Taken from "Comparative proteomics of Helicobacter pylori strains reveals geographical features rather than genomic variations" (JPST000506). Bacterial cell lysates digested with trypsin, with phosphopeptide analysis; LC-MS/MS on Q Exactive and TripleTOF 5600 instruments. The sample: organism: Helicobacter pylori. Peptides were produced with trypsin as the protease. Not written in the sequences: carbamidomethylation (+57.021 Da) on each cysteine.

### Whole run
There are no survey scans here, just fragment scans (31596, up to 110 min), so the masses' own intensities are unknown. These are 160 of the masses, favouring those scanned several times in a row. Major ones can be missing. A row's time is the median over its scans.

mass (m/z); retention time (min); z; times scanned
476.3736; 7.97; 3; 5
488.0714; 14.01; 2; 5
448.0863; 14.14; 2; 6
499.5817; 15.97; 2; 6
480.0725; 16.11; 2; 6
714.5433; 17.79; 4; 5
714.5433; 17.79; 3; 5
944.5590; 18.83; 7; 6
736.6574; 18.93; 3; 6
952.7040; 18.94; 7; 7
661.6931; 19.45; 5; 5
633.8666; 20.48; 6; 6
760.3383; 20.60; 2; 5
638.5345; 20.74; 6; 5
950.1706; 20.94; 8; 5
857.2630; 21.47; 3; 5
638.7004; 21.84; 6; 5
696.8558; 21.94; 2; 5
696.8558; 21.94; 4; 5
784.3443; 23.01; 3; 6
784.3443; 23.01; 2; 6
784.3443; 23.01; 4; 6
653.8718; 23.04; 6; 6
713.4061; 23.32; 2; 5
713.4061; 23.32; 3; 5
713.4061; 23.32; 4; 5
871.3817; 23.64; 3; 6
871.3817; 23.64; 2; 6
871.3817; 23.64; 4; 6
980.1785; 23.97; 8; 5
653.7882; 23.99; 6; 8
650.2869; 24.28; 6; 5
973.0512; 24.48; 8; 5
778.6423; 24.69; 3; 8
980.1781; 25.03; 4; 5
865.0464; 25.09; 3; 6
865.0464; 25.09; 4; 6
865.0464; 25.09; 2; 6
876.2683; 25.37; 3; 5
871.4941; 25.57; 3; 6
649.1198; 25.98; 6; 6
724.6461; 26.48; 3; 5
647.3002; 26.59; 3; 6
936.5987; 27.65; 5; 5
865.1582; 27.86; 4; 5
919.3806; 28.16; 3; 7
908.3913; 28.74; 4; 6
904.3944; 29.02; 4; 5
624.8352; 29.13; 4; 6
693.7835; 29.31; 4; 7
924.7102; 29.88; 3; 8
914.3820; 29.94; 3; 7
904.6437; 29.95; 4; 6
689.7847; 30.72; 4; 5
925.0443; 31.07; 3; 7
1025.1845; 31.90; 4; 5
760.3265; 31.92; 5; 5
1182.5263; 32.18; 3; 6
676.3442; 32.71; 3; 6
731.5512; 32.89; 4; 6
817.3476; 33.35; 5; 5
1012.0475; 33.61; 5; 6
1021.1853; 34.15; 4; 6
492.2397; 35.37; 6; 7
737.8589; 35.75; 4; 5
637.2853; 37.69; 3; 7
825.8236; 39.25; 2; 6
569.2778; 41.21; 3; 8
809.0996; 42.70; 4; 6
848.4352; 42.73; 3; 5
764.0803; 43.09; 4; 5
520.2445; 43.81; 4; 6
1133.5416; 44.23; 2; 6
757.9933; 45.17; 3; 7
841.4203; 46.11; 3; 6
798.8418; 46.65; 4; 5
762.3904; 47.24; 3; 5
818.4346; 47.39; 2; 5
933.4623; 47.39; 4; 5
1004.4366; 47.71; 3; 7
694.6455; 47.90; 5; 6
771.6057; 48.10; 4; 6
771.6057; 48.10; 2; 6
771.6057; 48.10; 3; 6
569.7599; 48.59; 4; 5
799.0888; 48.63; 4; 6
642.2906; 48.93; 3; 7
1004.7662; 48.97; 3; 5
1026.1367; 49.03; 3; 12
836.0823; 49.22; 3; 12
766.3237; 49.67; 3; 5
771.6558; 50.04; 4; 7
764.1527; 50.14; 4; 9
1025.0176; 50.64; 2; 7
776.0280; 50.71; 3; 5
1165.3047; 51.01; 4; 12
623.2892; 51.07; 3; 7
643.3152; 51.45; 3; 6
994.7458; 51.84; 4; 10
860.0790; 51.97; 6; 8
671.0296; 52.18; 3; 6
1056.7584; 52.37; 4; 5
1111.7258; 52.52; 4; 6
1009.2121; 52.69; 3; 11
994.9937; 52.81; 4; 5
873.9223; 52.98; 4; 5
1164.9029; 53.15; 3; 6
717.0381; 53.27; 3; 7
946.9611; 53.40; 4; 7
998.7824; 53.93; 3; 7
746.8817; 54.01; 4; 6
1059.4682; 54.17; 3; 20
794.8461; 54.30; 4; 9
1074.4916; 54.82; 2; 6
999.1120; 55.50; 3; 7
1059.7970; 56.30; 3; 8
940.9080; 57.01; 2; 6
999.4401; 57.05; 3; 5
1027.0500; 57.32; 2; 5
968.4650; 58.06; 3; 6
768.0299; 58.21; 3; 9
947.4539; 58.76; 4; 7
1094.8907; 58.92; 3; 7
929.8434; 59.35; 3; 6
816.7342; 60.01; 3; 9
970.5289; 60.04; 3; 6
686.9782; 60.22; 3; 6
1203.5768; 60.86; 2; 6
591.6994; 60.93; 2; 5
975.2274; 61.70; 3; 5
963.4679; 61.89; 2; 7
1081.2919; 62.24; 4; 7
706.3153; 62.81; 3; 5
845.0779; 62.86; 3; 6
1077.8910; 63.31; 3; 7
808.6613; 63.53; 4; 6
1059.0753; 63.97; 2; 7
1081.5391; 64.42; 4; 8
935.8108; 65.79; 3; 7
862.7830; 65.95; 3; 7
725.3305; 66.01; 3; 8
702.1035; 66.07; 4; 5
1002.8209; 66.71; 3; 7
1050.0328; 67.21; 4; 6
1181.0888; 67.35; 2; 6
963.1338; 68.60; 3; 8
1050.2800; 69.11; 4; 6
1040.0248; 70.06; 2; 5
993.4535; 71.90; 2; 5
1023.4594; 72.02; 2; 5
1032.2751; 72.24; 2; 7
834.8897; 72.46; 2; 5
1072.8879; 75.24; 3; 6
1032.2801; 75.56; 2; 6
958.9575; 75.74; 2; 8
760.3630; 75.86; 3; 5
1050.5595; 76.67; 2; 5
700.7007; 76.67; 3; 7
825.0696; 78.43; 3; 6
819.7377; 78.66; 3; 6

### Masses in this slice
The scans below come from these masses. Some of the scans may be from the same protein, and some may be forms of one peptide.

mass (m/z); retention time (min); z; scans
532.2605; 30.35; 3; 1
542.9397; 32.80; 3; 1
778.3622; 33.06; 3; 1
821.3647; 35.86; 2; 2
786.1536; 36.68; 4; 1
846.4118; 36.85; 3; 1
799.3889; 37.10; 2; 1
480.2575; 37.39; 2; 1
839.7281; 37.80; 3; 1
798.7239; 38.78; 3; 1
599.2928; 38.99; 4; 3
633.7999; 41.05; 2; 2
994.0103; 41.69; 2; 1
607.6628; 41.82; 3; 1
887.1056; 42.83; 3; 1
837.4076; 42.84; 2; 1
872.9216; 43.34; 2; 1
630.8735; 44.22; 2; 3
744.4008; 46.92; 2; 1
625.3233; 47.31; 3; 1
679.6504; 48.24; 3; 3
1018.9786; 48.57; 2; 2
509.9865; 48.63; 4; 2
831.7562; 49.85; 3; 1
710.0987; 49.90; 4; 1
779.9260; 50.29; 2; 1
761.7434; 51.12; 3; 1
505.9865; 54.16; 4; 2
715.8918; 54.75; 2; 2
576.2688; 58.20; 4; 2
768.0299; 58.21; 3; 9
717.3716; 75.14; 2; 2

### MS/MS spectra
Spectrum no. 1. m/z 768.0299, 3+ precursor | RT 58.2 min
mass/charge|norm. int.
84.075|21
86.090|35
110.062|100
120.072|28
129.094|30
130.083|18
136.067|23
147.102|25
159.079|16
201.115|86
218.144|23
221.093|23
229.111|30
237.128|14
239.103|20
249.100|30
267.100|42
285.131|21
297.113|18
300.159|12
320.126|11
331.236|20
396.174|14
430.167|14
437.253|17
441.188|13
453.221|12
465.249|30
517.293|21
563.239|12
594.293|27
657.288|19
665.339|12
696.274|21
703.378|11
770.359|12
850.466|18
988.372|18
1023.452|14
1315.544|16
Explained peaks: 218.144 (y2), 331.236 (y3), 517.293 (y5), 703.378 (y6), 850.466 (y7), 229.111 (b2), 465.249 (b4), 594.293 (b5), 665.339 (b6), 1023.452 (b9), 1315.544 (b11), 130.083 (y1-NH3), 437.253 (a4), 300.159 (int. GEL)
Candidate peptides:
- DLVHEANEDYEHFWGELAK | 0.99
From: a variant or close relative of Acetyl-coenzyme A synthetase (acsA, O25686)

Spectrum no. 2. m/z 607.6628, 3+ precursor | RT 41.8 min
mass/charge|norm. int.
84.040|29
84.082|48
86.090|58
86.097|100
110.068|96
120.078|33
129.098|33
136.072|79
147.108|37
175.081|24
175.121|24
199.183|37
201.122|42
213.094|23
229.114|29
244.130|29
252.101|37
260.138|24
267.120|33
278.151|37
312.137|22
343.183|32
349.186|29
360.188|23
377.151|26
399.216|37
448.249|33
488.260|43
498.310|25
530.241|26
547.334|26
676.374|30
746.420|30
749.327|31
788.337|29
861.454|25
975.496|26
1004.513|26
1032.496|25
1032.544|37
Explained peaks: 147.108 (y1), 278.151 (y2), 349.186 (y3), 448.249 (y4), 547.334 (y5), 676.374 (y6), 498.310 (b4), 861.454 (b7), 975.496 (b8), 488.260 (b8^2), 1032.496 (b9), 199.183 (a2), 1004.513 (a9), 84.082 (K-NH3 immonium), 86.097 (L/I immonium)
Candidate peptides:
- IIDRFESNGLEVVAMK | 0.99
From: Nucleoside diphosphate kinase (ndk, P56075)

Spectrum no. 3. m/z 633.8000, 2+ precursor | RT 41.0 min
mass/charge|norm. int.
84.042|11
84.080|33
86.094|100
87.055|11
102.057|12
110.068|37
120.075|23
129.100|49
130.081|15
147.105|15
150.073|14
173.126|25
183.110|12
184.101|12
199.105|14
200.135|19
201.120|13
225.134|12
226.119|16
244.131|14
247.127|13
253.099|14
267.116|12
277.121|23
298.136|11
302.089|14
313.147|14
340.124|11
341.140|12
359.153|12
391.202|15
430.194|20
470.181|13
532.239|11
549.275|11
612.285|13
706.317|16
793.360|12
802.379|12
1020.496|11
Explained peaks: 247.127 (y2), 244.131 (b2), 359.153 (b3), 430.194 (b4), 706.317 (b6), 793.360 (b7), 1020.496 (b9), 226.119 (b2-H2O), 341.140 (b3-H2O), 84.042 (E-H2O immonium), 84.080 (K-NH3 immonium), 86.094 (L/I immonium), 87.055 (N immonium), 102.057 (E immonium)
Candidate peptides:
- KDDAFESLNLD | 0.99
From: SPOR domain-containing protein (F7218_00255, A0A7K1NY59)

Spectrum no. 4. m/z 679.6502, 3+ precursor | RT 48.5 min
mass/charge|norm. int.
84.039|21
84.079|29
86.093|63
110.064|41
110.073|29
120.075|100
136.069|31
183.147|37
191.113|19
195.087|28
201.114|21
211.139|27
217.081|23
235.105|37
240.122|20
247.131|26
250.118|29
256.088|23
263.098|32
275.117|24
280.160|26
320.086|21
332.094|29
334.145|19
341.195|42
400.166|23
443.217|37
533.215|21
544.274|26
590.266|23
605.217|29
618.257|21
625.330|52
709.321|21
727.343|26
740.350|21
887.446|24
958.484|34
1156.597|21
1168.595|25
Explained peaks: 341.195 (y3), 625.330 (y5), 740.350 (y6), 887.446 (y7), 958.484 (y8), 1168.595 (y10), 332.094 (b3-H2O), 334.145 (int. AFD), 400.166 (int. DFH), 544.274 (int. PIAFD), 84.079 (K-NH3 immonium), 110.073 (H immonium)
Candidate peptides:
- DSM[Oxidation]GDFLSPIAFDFHHGK | 0.90
From: a variant or close relative of Superoxide dismutase [Fe] (sodB, P43312)

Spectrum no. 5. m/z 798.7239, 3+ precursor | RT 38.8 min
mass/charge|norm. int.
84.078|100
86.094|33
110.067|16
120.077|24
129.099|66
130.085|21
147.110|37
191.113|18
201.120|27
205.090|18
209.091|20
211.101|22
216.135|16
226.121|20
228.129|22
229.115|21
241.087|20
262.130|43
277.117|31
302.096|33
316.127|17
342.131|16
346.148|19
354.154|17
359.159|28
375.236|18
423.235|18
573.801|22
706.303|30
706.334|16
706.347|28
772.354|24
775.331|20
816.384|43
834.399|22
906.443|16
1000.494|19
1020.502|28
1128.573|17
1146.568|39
Against scan 3, the neutral mass is about 1127.56 Da heavier. The peaks in common include that scan's b3, b6 and b9.
Explained peaks: 147.110 (y1), 262.130 (y2), 375.236 (y3), 706.334 (y6), 834.399 (y7), 1146.568 (y10), 573.801 (y10^2), 359.159 (b3), 706.303 (b6), 906.443 (b8), 1020.502 (b9), 130.085 (y1-NH3), 816.384 (y7-H2O), 1128.573 (y10-H2O), 226.121 (b2-H2O), 342.131 (b3-NH3), 775.331 (b7-H2O), 772.354 (b14-NH3^2), 216.135 (a2), 277.117 (int. FE), 302.096 (int. DDA), 86.094 (L/I immonium)
Candidate peptides:
- KDDAFESLNLDPSKQESDLDK | 0.99
From: SPOR domain-containing protein (F7218_00255, A0A7K1NY59)

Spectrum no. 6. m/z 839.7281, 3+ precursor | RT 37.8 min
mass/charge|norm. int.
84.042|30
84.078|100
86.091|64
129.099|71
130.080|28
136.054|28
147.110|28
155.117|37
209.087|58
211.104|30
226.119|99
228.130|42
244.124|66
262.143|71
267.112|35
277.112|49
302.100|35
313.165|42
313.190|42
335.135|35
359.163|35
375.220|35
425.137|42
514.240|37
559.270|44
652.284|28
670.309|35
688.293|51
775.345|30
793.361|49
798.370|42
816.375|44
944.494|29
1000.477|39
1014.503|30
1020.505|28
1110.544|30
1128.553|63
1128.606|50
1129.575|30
Explained peaks: 147.110 (y1), 262.143 (y2), 375.220 (y3), 244.124 (b2), 359.163 (b3), 129.099 (y1-H2O), 130.080 (y1-NH3), 816.375 (y7-H3PO4), 944.494 (y8-H3PO4), 670.309 (y11-H2O^2), 226.119 (b2-H2O), 559.270 (b5-H2O), 688.293 (b6-H2O), 793.361 (b14-H2O^2), 302.100 (int. DDA), 84.042 (E-H2O immonium), 84.078 (K-NH3 immonium)
Candidate peptides:
- KDDAFENLNLDLSKQES[Phospho]DLDK | 0.85
- another sequence or form | 0.15
From: a variant or close relative of SPOR domain-containing protein (F7218_00255, A0A7K1NY59)

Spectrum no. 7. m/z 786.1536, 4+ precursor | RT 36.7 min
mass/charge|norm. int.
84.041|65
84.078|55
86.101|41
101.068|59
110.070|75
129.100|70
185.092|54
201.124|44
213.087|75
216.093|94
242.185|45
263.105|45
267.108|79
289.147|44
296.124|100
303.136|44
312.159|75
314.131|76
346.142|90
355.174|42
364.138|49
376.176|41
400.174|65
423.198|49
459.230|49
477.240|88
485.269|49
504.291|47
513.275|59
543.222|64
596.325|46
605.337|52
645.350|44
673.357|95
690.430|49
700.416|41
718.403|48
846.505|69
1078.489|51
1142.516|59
Explained peaks: 543.222 (y5), 1142.516 (y11), 242.185 (b2), 504.291 (b4), 605.337 (b5), 718.403 (b6), 846.505 (b7), 263.105 (y5-H2O^2), 700.416 (b6-H2O), 690.430 (a6), 303.136 (int. SSQ), 477.240 (int. IFDT), 513.275 (int. PSSQI), 110.070 (H immonium)
Candidate peptides:
- KIFDTIQPDTVTPSSQIKPGM[Oxidation]GQLHEGSN | 0.85
- another sequence or form | 0.15
From: a variant or close relative of Glutathione hydrolase proenzyme (ggt, A0AAE7PBS4)

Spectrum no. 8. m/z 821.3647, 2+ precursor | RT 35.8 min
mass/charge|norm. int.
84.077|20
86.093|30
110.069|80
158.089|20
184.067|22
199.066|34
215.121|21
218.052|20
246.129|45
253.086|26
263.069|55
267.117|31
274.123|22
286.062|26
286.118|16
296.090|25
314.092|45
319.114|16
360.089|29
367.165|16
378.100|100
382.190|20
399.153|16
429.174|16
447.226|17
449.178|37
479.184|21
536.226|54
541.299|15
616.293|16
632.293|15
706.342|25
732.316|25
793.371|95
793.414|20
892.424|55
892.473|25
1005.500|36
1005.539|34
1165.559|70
Explained peaks: 479.184 (y4), 536.226 (y5), 706.342 (y7), 793.371 (y8), 892.424 (y9), 1005.500 (y10), 1165.559 (y11), 263.069 (b2), 378.100 (b3), 158.089 (y1-NH3), 215.121 (y2-NH3), 632.293 (y6-NH3), 360.089 (b3-H2O), 246.129 (int. CL-CO), 274.123 (int. CL)
Candidate peptides:
- M[Oxidation]DDVCLVSGIGCSGR | 0.99
From: OorB subunit of 2-oxoglutarate:acceptor oxidoreductase (oorB, O68229)

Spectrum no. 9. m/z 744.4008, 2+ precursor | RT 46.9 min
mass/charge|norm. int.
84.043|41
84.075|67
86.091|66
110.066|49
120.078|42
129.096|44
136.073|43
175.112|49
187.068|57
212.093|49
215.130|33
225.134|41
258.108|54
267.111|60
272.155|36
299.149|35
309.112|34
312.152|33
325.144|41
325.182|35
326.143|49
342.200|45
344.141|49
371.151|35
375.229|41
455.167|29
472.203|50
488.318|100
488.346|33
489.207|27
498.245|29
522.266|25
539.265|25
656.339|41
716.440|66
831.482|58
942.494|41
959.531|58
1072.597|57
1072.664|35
Explained peaks: 175.112 (y1), 375.229 (y3), 488.318 (y4), 716.440 (y6), 831.482 (y7), 959.531 (y8), 1072.597 (y9), 942.494 (y8-NH3), 656.339 (y12-H2O^2), 258.108 (int. GEA), 342.200 (int. LDL), 344.141 (int. DLD), 472.203 (int. QDLD), 84.043 (E-H2O immonium)
Candidate peptides:
- GTGEAIQDLDLLSR | 0.99
From: Cell shape-determining protein MreB (mreB, A0A2A6WC03)

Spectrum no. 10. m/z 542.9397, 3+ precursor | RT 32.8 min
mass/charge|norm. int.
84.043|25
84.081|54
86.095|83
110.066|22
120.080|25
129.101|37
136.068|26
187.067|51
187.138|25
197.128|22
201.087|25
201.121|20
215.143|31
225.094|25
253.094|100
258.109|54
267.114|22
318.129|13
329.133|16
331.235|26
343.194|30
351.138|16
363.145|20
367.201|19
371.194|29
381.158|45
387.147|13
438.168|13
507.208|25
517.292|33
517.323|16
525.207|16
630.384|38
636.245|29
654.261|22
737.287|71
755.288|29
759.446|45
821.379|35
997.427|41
Explained peaks: 331.235 (y3), 517.292 (y5), 630.384 (y6), 759.446 (y7), 253.094 (b2), 381.158 (b3), 438.168 (b4), 525.207 (b5), 654.261 (b6), 755.288 (b7), 997.427 (b9), 129.101 (y1-H2O), 363.145 (b3-H2O), 507.208 (b5-H2O), 636.245 (b6-H2O), 737.287 (b7-H2O), 225.094 (a2), 197.128 (int. TI-H2O), 201.087 (int. EA), 215.143 (int. TI), 258.109 (int. GEA), 318.129 (int. SET), 371.194 (int. IGEA), 84.043 (E-H2O immonium), 84.081 (K-NH3 immonium), 86.095 (L/I immonium)
Candidate peptides:
- DHQGSETIEIGEAIK | 0.99
From: Uncharacterized protein (HG562_03020, A0AAE7P7T9)

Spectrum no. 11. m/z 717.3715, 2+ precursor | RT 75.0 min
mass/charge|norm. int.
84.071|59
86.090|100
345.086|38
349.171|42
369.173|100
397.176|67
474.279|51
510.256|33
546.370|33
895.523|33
Explained peaks: 397.176 (b4), 510.256 (b5), 369.173 (a4)
Candidate peptides:
- [Gln->pyro-Glu]-QGDIIESVVFGSSL | 0.60
- another sequence or form | 0.40
From: a variant or close relative of Peptidyl-prolyl cis-trans isomerase (ppiA, O25982), if the peptide is right

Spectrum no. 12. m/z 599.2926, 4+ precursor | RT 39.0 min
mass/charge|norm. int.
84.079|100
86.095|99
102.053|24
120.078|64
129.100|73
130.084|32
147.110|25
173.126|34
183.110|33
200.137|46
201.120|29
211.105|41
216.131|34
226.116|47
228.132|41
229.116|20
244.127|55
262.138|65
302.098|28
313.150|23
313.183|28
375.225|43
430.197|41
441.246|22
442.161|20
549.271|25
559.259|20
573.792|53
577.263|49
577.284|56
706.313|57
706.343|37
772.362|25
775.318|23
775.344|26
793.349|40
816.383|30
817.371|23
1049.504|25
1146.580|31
The same neutral mass as scan 5, at another charge and at about the same time. Recurring here: scan 5's b6, y1, y2, y10 and y10^2.
Explained peaks: 147.110 (y1), 262.138 (y2), 375.225 (y3), 577.284 (y5), 1049.504 (y9), 1146.580 (y10), 573.792 (y10^2), 244.127 (b2), 430.197 (b4), 577.263 (b5), 706.313 (b6), 793.349 (b7), 129.100 (y1-H2O), 130.084 (y1-NH3), 816.383 (y7-H2O), 817.371 (y7-NH3), 226.116 (b2-H2O), 559.259 (b5-H2O), 775.318 (b7-H2O), 772.362 (b14-NH3^2), 216.131 (a2), 549.271 (a5), 173.126 (int. SL-CO), 183.110 (int. SL-H2O), 200.137 (int. LN-CO), 201.120 (int. SL), 228.132 (int. LN), 229.116 (int. LD), 302.098 (int. DDA), 313.183 (int. PSK), 441.246 (int. PSKQ), 84.079 (K-NH3 immonium), 86.095 (L/I immonium), 102.053 (E immonium)
Candidate peptides:
- KDDAFESLNLDPSKQESDLDK | 0.99
From: SPOR domain-containing protein (F7218_00255, A0A7K1NY59)

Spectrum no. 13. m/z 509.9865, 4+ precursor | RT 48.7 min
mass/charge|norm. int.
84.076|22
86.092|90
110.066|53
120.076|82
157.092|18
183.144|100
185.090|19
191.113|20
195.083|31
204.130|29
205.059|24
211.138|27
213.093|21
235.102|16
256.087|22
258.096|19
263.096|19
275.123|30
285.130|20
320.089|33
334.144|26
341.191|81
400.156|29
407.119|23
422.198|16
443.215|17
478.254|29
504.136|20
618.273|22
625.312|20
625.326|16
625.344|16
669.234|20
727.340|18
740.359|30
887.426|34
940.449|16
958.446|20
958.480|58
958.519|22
The same neutral mass as scan 4, in a different charge state and at about the same time. The peaks in common include scan 4's y3, y5, y6 and y7.
Explained peaks: 204.130 (y2), 341.191 (y3), 478.254 (y4), 625.326 (y5), 740.359 (y6), 887.426 (y7), 958.446 (y8), 407.119 (b4), 669.234 (b6), 940.449 (y8-H2O), 504.136 (b5-H2O), 320.089 (int. M[Oxidation]GD), 334.144 (int. AFD), 422.198 (int. FHH)
Candidate peptides:
- DSM[Oxidation]GDFLSPIAFDFHHGK | 0.99
From: a variant or close relative of Superoxide dismutase [Fe] (sodB, P43312)

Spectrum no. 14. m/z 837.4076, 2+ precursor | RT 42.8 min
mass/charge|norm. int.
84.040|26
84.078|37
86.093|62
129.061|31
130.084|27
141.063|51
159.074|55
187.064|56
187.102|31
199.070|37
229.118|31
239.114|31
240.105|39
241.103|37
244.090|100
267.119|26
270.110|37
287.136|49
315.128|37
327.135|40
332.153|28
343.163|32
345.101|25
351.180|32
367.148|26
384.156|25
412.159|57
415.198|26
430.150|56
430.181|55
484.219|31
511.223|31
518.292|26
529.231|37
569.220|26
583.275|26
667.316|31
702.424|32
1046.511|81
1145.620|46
Explained peaks: 518.292 (y4), 702.424 (y6), 1046.511 (y10), 187.064 (b2), 244.090 (b3), 315.128 (b4), 430.150 (b5), 529.231 (b6), 130.084 (y1-NH3), 412.159 (b5-H2O), 511.223 (b6-H2O), 667.316 (b8-H2O), 159.074 (a2), 287.136 (a4), 343.163 (int. GADV), 345.101 (int. GGDD)
Candidate peptides:
- N[Deamidated]AGADVVGGDDLAEEIK | 0.98
From: Large ribosomal subunit protein uL1 (rplA, P56029)

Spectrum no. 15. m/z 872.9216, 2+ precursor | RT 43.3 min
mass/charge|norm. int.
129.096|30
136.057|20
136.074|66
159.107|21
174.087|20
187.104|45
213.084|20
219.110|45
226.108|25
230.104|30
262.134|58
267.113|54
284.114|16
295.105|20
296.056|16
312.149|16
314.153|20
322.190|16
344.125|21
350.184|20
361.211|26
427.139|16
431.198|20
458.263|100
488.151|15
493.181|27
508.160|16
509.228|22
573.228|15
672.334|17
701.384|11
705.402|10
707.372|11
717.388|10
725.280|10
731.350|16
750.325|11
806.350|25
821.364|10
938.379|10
Explained peaks: 262.134 (y2), 361.211 (y3), 458.263 (y4), 187.104 (b2), 350.184 (b3), 159.107 (a2), 136.074 (Y immonium)
Candidate peptides:
- SVYMGDSDFVSVPVDK | 0.75
- SVYM[Oxidation]GDADFVSVPVDK | 0.15
From: a variant or close relative of Glutathione hydrolase proenzyme (ggt, A0AAE7PBS4), if the peptide is right

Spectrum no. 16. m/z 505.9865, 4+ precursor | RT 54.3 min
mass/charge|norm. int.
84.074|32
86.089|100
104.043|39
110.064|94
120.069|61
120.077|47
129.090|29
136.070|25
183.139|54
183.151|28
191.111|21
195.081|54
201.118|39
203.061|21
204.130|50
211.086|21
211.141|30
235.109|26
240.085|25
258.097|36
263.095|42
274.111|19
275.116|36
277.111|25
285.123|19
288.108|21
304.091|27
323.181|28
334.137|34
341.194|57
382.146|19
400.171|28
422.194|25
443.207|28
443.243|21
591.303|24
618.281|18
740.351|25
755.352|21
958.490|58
Compared with scan 13, this peptide measures about 16.00 Da lighter. The peaks in common include that scan's y2, y3 and y6.
Explained peaks: 204.130 (y2), 341.194 (y3), 740.351 (y6), 958.490 (y8), 203.061 (b2), 323.181 (y3-H2O)
Candidate peptides:
- DSMGDFLSPIAFDFHHGK | 0.90
From: a variant or close relative of Superoxide dismutase [Fe] (sodB, P43312)

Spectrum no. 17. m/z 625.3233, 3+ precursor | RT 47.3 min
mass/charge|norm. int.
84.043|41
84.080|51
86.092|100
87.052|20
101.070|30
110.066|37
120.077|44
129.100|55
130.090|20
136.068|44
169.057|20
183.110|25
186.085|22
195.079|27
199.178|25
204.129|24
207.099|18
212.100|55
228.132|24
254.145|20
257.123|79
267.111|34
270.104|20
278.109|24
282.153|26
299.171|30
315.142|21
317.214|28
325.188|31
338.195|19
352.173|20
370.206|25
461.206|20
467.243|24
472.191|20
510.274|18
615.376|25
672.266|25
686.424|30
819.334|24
Explained peaks: 204.129 (y2), 317.214 (y3), 615.376 (y6), 686.424 (y7), 212.100 (b2), 819.334 (b7), 129.100 (y1-H2O), 130.090 (y1-NH3), 195.079 (b2-NH3), 472.191 (b4-NH3), 672.266 (b6-H2O), 87.052 (a1), 228.132 (int. VAG), 257.123 (int. AGQ), 299.171 (int. AQV), 370.206 (int. AAQV), 84.043 (E-H2O immonium), 84.080 (K-NH3 immonium), 86.092 (L/I immonium), 101.070 (Q immonium)
Candidate peptides:
- NPNYNSEAAQVAGQILGK | 0.90
From: Outer membrane protein (HGK51_07455, A0ABD7CEN0)

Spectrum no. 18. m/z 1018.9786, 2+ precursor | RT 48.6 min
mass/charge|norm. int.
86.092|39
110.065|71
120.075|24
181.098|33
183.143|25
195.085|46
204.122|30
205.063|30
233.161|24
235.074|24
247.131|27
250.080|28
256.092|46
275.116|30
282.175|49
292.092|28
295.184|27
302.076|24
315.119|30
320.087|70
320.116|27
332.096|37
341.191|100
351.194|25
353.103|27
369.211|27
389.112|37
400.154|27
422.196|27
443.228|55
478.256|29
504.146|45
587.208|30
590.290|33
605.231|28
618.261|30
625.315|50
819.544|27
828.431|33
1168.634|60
The same neutral mass as scan 13, in a different charge state and at about the same time. Recurring here: scan 13's y3, y4 and y5.
Explained peaks: 341.191 (y3), 478.256 (y4), 625.315 (y5), 1168.634 (y10), 332.096 (b3-H2O), 389.112 (b4-H2O), 504.146 (b5-H2O), 292.092 (int. SM[Oxidation]G), 320.087 (int. M[Oxidation]GD), 369.211 (int. SPIA), 422.196 (int. FHH)
Candidate peptides:
- DSM[Oxidation]GDFLSPIAFDFHHGK | 0.60
- another sequence or form | 0.40
From: a variant or close relative of Superoxide dismutase [Fe] (sodB, P43312), if the peptide is right

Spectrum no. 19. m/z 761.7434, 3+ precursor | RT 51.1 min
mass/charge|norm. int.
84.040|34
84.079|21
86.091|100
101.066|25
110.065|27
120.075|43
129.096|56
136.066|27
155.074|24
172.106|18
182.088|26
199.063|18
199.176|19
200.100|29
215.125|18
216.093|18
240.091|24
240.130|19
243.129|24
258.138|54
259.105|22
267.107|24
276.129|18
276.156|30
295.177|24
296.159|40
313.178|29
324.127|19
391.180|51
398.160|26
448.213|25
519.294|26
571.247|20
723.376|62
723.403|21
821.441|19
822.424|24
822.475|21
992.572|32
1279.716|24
Explained peaks: 276.156 (y2), 391.180 (y3), 519.294 (y4), 723.376 (y6), 822.424 (y7), 992.572 (y9), 1279.716 (y12), 821.441 (y15^2), 200.100 (b2), 313.178 (b3), 258.138 (y2-H2O), 182.088 (b2-H2O), 295.177 (b3-H2O), 296.159 (b3-NH3), 172.106 (a2), 84.079 (K-NH3 immonium)
Candidate peptides:
- QALLESSQFSSLGLVGFKDEK | 0.99
From: Ribonuclease J (rnj, Q9ZJI6)

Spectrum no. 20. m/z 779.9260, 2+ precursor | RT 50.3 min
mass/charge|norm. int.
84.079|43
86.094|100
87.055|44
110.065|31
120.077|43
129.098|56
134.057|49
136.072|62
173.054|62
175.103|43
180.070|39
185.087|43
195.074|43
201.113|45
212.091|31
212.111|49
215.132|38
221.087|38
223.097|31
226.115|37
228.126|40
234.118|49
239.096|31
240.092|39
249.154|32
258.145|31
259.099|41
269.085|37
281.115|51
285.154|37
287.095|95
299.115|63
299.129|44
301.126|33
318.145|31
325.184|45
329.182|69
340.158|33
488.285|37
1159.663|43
Explained peaks: 1159.663 (y10), 173.054 (b2), 287.095 (b3), 269.085 (b3-H2O), 259.099 (a3), 285.154 (int. GNL), 325.184 (int. NLP), 329.182 (int. INT), 84.079 (K-NH3 immonium), 86.094 (L/I immonium), 87.055 (N immonium)
Candidate peptides:
- DGNLPNINTLNFVK | 0.60
- another sequence or form | 0.40
From: UPF0763 protein AA977_03070 (AA977_03070, A0A1A9HCK4), if the peptide is right

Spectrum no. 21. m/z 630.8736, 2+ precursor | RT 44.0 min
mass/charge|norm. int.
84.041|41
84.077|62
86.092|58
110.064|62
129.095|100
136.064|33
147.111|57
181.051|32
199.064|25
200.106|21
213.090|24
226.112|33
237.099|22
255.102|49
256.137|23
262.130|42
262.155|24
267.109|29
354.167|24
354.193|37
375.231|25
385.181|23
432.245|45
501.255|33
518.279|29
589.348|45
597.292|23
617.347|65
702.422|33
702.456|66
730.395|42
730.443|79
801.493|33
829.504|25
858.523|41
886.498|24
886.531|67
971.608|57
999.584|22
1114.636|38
Explained peaks: 147.111 (y1), 262.130 (y2), 375.231 (y3), 432.245 (y4), 518.279 (b4), 617.347 (b5), 730.443 (b6), 829.504 (b7), 886.531 (b8), 999.584 (b9), 1114.636 (b10), 971.608 (y9-H2O), 255.102 (b2-NH3), 354.167 (b3-NH3), 501.255 (b4-NH3), 589.348 (a5), 858.523 (a8)
Candidate peptides:
- DRVFVLVGLDK | 0.99
From: LPP20 lipoprotein (lpp20, P0A0V0)

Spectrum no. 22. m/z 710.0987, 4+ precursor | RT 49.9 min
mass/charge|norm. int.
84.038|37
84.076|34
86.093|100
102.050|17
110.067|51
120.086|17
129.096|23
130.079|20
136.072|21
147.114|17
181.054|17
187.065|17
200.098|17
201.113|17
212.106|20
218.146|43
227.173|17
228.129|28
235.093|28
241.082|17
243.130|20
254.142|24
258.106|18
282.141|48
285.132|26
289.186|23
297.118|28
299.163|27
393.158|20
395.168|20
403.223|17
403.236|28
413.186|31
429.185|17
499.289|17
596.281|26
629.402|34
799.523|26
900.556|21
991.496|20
Explained peaks: 147.114 (y1), 218.146 (y2), 289.186 (y3), 403.236 (y4), 629.402 (y6), 799.523 (y8), 900.556 (y9), 187.065 (b2), 429.185 (b4), 499.289 (y5-NH3), 282.141 (b3-H2O), 596.281 (b6-H2O), 395.168 (int. HQE)
Candidate peptides:
- EGLENAQESM[Oxidation]QYFHQETGLLLNAAK | 0.90
From: Hemolysin (F7218_05725, A0A1Q2RUL0)

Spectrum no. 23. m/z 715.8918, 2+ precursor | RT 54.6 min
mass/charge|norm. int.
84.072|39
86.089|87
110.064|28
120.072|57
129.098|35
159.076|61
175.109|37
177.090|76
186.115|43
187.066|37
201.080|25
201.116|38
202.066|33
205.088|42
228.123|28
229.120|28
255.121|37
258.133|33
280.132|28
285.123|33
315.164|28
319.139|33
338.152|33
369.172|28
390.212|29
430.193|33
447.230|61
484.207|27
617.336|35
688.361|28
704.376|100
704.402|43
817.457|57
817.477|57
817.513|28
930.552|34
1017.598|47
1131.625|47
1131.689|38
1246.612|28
Explained peaks: 447.230 (y4), 617.336 (y6), 704.376 (y7), 817.457 (y8), 930.552 (y9), 1017.598 (y10), 1131.625 (y11), 187.066 (b2), 430.193 (y4-NH3), 484.207 (b5-NH3), 159.076 (a2), 315.164 (int. LNS)
Candidate peptides:
- DALNSLISGISNAR | 0.99
From: phospholipase D (HGK51_01645, A0ABD7CC67)

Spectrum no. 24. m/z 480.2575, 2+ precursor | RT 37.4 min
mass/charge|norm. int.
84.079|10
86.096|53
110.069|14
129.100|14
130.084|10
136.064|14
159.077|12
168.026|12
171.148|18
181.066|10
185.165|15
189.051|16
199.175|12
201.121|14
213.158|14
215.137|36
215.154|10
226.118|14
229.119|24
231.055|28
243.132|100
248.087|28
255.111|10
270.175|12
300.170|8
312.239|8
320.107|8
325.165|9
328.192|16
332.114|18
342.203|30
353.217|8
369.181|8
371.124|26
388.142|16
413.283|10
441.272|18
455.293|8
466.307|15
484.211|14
Explained peaks: 248.087 (y2), 243.132 (b2), 342.203 (b3), 441.272 (b4), 231.055 (y2-NH3), 332.114 (y3-NH3), 388.142 (y4-H2O), 215.137 (a2), 159.077 (int. GT), 185.165 (int. VL-CO), 201.121 (int. EV-CO), 213.158 (int. VL), 229.119 (int. EV), 328.192 (int. EVV), 86.096 (L/I immonium)
Candidate peptides:
- LEVVLGTND | 0.99
From: Chemotaxis protein CheY1 (cheY1, P71403)

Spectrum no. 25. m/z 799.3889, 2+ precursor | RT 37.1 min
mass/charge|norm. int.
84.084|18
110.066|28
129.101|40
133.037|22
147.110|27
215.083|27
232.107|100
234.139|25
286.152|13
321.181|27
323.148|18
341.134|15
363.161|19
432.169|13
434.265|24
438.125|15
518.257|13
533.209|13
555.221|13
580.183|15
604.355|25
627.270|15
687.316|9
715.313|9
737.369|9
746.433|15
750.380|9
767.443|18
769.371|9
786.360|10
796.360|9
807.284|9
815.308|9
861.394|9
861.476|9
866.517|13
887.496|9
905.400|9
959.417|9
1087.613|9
Explained peaks: 147.110 (y1), 234.139 (y2), 321.181 (y3), 434.265 (y4), 604.355 (y6), 767.443 (y7), 866.517 (y8), 432.169 (b4), 129.101 (y1-H2O), 750.380 (y7-NH3), 518.257 (y10-NH3^2), 232.107 (a2), 84.084 (K-NH3 immonium)
Candidate peptides:
- CVGDNGEVYGIISSK | 0.99
From: Translation initiation factor IF-3 (infC, P55973)

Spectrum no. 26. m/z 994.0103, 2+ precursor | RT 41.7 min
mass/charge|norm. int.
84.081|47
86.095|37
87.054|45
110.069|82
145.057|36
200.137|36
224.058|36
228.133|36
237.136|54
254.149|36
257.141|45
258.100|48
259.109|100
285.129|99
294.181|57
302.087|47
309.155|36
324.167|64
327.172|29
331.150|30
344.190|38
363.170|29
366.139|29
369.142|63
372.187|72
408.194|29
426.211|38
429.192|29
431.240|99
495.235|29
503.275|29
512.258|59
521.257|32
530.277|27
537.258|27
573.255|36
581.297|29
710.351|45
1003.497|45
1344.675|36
Explained peaks: 294.181 (y2), 431.240 (y3), 1003.497 (y8), 1344.675 (y11), 145.057 (b2), 259.109 (b3), 372.187 (b4), 530.277 (b6), 426.211 (b5-NH3), 512.258 (b6-H2O), 344.190 (a4), 324.167 (int. SVH), 84.081 (K-NH3 immonium), 86.095 (L/I immonium), 87.054 (N immonium), 110.069 (H immonium)
Candidate peptides:
- SGNLASLNNLEEQSVHFK | 0.90
From: Hemolysin (F7218_05725, A0A1Q2RUL0)

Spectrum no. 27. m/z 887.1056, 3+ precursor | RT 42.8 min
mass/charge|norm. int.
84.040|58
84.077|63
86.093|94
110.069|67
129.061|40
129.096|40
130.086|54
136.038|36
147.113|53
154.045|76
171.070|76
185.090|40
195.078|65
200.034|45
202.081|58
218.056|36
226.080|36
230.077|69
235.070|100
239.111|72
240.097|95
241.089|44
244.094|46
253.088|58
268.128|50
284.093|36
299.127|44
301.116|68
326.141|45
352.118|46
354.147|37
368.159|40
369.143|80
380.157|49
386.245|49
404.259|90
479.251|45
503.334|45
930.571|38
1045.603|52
Explained peaks: 147.113 (y1), 404.259 (y4), 503.334 (y5), 930.571 (y9), 1045.603 (y10), 235.070 (b2), 130.086 (y1-NH3), 386.245 (y4-H2O), 301.116 (int. AND), 354.147 (int. THD), 110.069 (H immonium)
Candidate peptides:
- SM[Oxidation]QQEANDIQTNTHDINSIVGSIK | 0.90
From: Hemolysin (F7218_05725, A0A1Q2RUL0)

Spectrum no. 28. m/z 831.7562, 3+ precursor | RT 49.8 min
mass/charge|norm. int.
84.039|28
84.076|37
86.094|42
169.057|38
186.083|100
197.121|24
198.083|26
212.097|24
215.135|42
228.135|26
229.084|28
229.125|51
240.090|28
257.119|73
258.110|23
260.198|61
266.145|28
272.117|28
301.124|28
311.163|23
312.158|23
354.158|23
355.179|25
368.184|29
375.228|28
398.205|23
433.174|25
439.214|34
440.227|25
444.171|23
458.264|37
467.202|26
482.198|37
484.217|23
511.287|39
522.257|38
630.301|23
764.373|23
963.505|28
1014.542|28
Explained peaks: 260.198 (y2), 375.228 (y3), 522.257 (y4), 764.373 (y6), 963.505 (y8), 186.083 (b2), 257.119 (b3), 458.264 (y4-CH4SO), 169.057 (b2-NH3), 240.090 (b3-NH3), 439.214 (b5-H2O), 440.227 (b5-NH3), 229.125 (a3), 215.135 (int. LT), 228.135 (int. NL), 258.110 (int. QE), 398.205 (int. PSVN), 433.174 (int. TM[Oxidation]SP), 444.171 (int. DAQE), 511.287 (int. PSVNL), 86.094 (L/I immonium)
Candidate peptides:
- NAALSLTM[Oxidation]SPSVNLDAQELM[Oxidation]DIK | 0.90
From: a variant or close relative of Large ribosomal subunit protein uL1 (rplA, P56029)

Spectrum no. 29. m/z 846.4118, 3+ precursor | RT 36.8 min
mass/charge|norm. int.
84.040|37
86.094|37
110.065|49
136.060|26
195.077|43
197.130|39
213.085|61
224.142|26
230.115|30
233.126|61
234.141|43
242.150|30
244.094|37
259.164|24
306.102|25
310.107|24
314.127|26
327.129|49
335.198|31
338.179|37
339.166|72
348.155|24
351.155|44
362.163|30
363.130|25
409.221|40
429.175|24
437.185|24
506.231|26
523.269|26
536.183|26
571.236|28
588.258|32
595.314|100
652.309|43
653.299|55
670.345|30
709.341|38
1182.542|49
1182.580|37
Explained peaks: 234.141 (y2), 335.198 (y3), 595.314 (y5), 709.341 (y6), 1182.542 (y10), 242.150 (b2), 224.142 (b2-H2O), 338.179 (b3-H2O), 339.166 (b3-NH3), 409.221 (b4-H2O), 523.269 (b5-H2O), 652.309 (b6-H2O), 653.299 (b6-NH3), 213.085 (int. PD), 230.115 (int. TQ), 244.094 (int. NE), 327.129 (int. PDN), 429.175 (int. NANE), 86.094 (L/I immonium)
Candidate peptides:
- QLNANENTQITQPDNFNPYTSK | 0.90
From: SabA N-terminal extracellular adhesion domain-containing protein (BB432_01705, A0AAX0RKH3)

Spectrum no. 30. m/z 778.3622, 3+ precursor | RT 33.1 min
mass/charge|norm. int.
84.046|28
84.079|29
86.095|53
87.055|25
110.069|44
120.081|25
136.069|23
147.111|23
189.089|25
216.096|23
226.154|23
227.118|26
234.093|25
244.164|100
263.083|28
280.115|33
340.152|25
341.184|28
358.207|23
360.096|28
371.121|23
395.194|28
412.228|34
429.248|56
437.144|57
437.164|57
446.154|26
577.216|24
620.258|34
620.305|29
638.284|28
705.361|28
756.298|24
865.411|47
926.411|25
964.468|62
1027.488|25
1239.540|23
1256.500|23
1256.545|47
Explained peaks: 147.111 (y1), 244.164 (y2), 358.207 (y3), 429.248 (y4), 705.361 (y6), 865.411 (y7), 964.468 (y8), 216.096 (b2), 638.284 (b6), 1256.500 (b12), 226.154 (y2-H2O), 341.184 (y3-NH3), 412.228 (y4-NH3), 371.121 (b4-NH3), 620.258 (b6-H2O), 87.055 (a1), 189.089 (int. ST), 437.144 (int. CFE), 84.046 (E-H2O immonium), 84.079 (K-NH3 immonium), 86.095 (L/I immonium), 110.069 (H immonium), 120.081 (F immonium)
Candidate peptides:
- NTDGIHSSTNNDIVCFEANPK | 0.95
From: Uncharacterized protein (BIZ48_01295, A0A1Q9JBH7)

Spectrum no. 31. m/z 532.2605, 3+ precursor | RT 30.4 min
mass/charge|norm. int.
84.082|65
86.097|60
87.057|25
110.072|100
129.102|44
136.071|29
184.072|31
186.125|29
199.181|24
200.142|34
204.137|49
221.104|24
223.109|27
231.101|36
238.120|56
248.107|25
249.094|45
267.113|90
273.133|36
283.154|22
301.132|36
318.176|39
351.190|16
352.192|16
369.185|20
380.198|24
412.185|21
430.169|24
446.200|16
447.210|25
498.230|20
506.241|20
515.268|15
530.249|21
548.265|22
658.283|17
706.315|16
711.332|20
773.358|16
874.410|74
Explained peaks: 204.137 (y2), 318.176 (y3), 447.210 (y4), 548.265 (y5), 711.332 (y6), 874.410 (y7), 506.241 (y8^2), 129.102 (y1-H2O), 186.125 (y2-H2O), 530.249 (y5-H2O), 352.192 (b6-H2O^2), 87.057 (a1), 380.198 (int. IEH), 430.169 (int. EHY), 84.082 (K-NH3 immonium), 86.097 (L/I immonium), 110.072 (H immonium)
Candidate peptides:
- NNIIEHYYTENGK | 0.99
From: a variant or close relative of SabA N-terminal extracellular adhesion domain-containing protein (BB432_01705, A0AAX0RKH3)

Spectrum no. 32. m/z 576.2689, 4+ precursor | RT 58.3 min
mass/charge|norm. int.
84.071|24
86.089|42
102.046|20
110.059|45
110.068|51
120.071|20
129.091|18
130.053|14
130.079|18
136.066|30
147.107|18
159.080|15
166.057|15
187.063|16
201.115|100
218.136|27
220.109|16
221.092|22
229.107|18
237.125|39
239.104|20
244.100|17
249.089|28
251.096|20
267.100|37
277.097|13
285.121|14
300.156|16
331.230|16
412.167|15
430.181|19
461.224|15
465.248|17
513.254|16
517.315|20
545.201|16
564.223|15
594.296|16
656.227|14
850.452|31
Same neutral mass as scan 1, in a different charge state and at about the same time. The peaks in common include scan 1's b4, b5, y3 and y7.
Explained peaks: 331.230 (y3), 517.315 (y5), 850.452 (y7), 465.248 (b4), 594.296 (b5)
Candidate peptides:
- DLVHEANEDYEHFWGELAK | 0.90
From: a variant or close relative of Acetyl-coenzyme A synthetase (acsA, O25686)

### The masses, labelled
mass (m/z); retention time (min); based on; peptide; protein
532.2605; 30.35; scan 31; NNIIEHYYTENGK; a variant or close relative of SabA N-terminal extracellular adhesion domain-containing protein (A0AAX0RKH3)
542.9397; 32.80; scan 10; DHQGSETIEIGEAIK; Uncharacterized protein (A0AAE7P7T9)
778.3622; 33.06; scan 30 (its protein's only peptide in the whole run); NTDGIHSSTNNDIVCFEANPK; Uncharacterized protein (A0A1Q9JBH7) (rests on one peptide)
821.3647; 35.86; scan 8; M[Oxidation]DDVCLVSGIGCSGR; oorB
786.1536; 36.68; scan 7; KIFDTIQPDTVTPSSQIKPGM[Oxidation]GQLHEGSN; a variant or close relative of ggt
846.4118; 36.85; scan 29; QLNANENTQITQPDNFNPYTSK; SabA N-terminal extracellular adhesion domain-containing protein (A0AAX0RKH3)
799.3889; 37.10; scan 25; CVGDNGEVYGIISSK; infC
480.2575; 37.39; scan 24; LEVVLGTND; cheY1
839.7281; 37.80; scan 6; KDDAFENLNLDLSKQES[Phospho]DLDK; a variant or close relative of SPOR domain-containing protein (A0A7K1NY59)
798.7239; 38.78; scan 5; KDDAFESLNLDPSKQESDLDK; SPOR domain-containing protein (A0A7K1NY59)
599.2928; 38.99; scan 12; KDDAFESLNLDPSKQESDLDK; SPOR domain-containing protein (A0A7K1NY59)
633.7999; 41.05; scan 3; KDDAFESLNLD; SPOR domain-containing protein (A0A7K1NY59)
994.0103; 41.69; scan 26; SGNLASLNNLEEQSVHFK; Hemolysin (A0A1Q2RUL0)
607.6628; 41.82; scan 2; IIDRFESNGLEVVAMK; ndk
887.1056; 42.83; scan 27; SM[Oxidation]QQEANDIQTNTHDINSIVGSIK; Hemolysin (A0A1Q2RUL0)
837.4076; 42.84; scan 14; N[Deamidated]AGADVVGGDDLAEEIK; rplA
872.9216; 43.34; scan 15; SVYMGDSDFVSVPVDK (uncertain); a variant or close relative of ggt, if the peptide is right
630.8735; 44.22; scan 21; DRVFVLVGLDK; lpp20
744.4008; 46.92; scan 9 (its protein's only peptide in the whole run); GTGEAIQDLDLLSR; mreB (rests on one peptide)
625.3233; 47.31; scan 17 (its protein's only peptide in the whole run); NPNYNSEAAQVAGQILGK; Outer membrane protein (A0ABD7CEN0) (rests on one peptide)
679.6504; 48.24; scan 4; DSM[Oxidation]GDFLSPIAFDFHHGK; a variant or close relative of sodB
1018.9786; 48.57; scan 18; DSM[Oxidation]GDFLSPIAFDFHHGK (uncertain); a variant or close relative of sodB, if the peptide is right
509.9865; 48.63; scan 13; DSM[Oxidation]GDFLSPIAFDFHHGK; a variant or close relative of sodB
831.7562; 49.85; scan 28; NAALSLTM[Oxidation]SPSVNLDAQELM[Oxidation]DIK; a variant or close relative of rplA
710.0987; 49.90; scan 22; EGLENAQESM[Oxidation]QYFHQETGLLLNAAK; Hemolysin (A0A1Q2RUL0)
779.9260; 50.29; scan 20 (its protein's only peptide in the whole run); DGNLPNINTLNFVK (uncertain); UPF0763 protein AA977_03070 (A0A1A9HCK4), if the peptide is right (rests on one peptide)
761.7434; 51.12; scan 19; QALLESSQFSSLGLVGFKDEK; rnj
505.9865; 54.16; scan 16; DSMGDFLSPIAFDFHHGK; a variant or close relative of sodB
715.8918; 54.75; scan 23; DALNSLISGISNAR; phospholipase D (A0ABD7CC67)
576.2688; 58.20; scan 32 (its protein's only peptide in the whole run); DLVHEANEDYEHFWGELAK; a variant or close relative of acsA (rests on one peptide)
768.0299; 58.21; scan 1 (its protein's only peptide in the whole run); DLVHEANEDYEHFWGELAK; a variant or close relative of acsA (rests on one peptide)
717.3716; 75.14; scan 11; [Gln->pyro-Glu]-QGDIIESVVFGSSL (uncertain); a variant or close relative of ppiA, if the peptide is right

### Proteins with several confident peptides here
- Scans 3, 5, 6 and 12: 3 peptides of SPOR domain-containing protein (F7218_00255, A0A7K1NY59) or of its close relatives.
- Scans 14 and 28: 2 peptides of Large ribosomal subunit protein uL1 (rplA, P56029) or of its close relatives.
- Scans 22, 26 and 27: 3 peptides of Hemolysin (F7218_05725, A0A1Q2RUL0). These scans cover residues 52-69, 122-146 and 252-275 of its 433 residues.
- Scans 29 and 31: 2 peptides of SabA N-terminal extracellular adhesion domain-containing protein (BB432_01705, A0AAX0RKH3) or of its close relatives.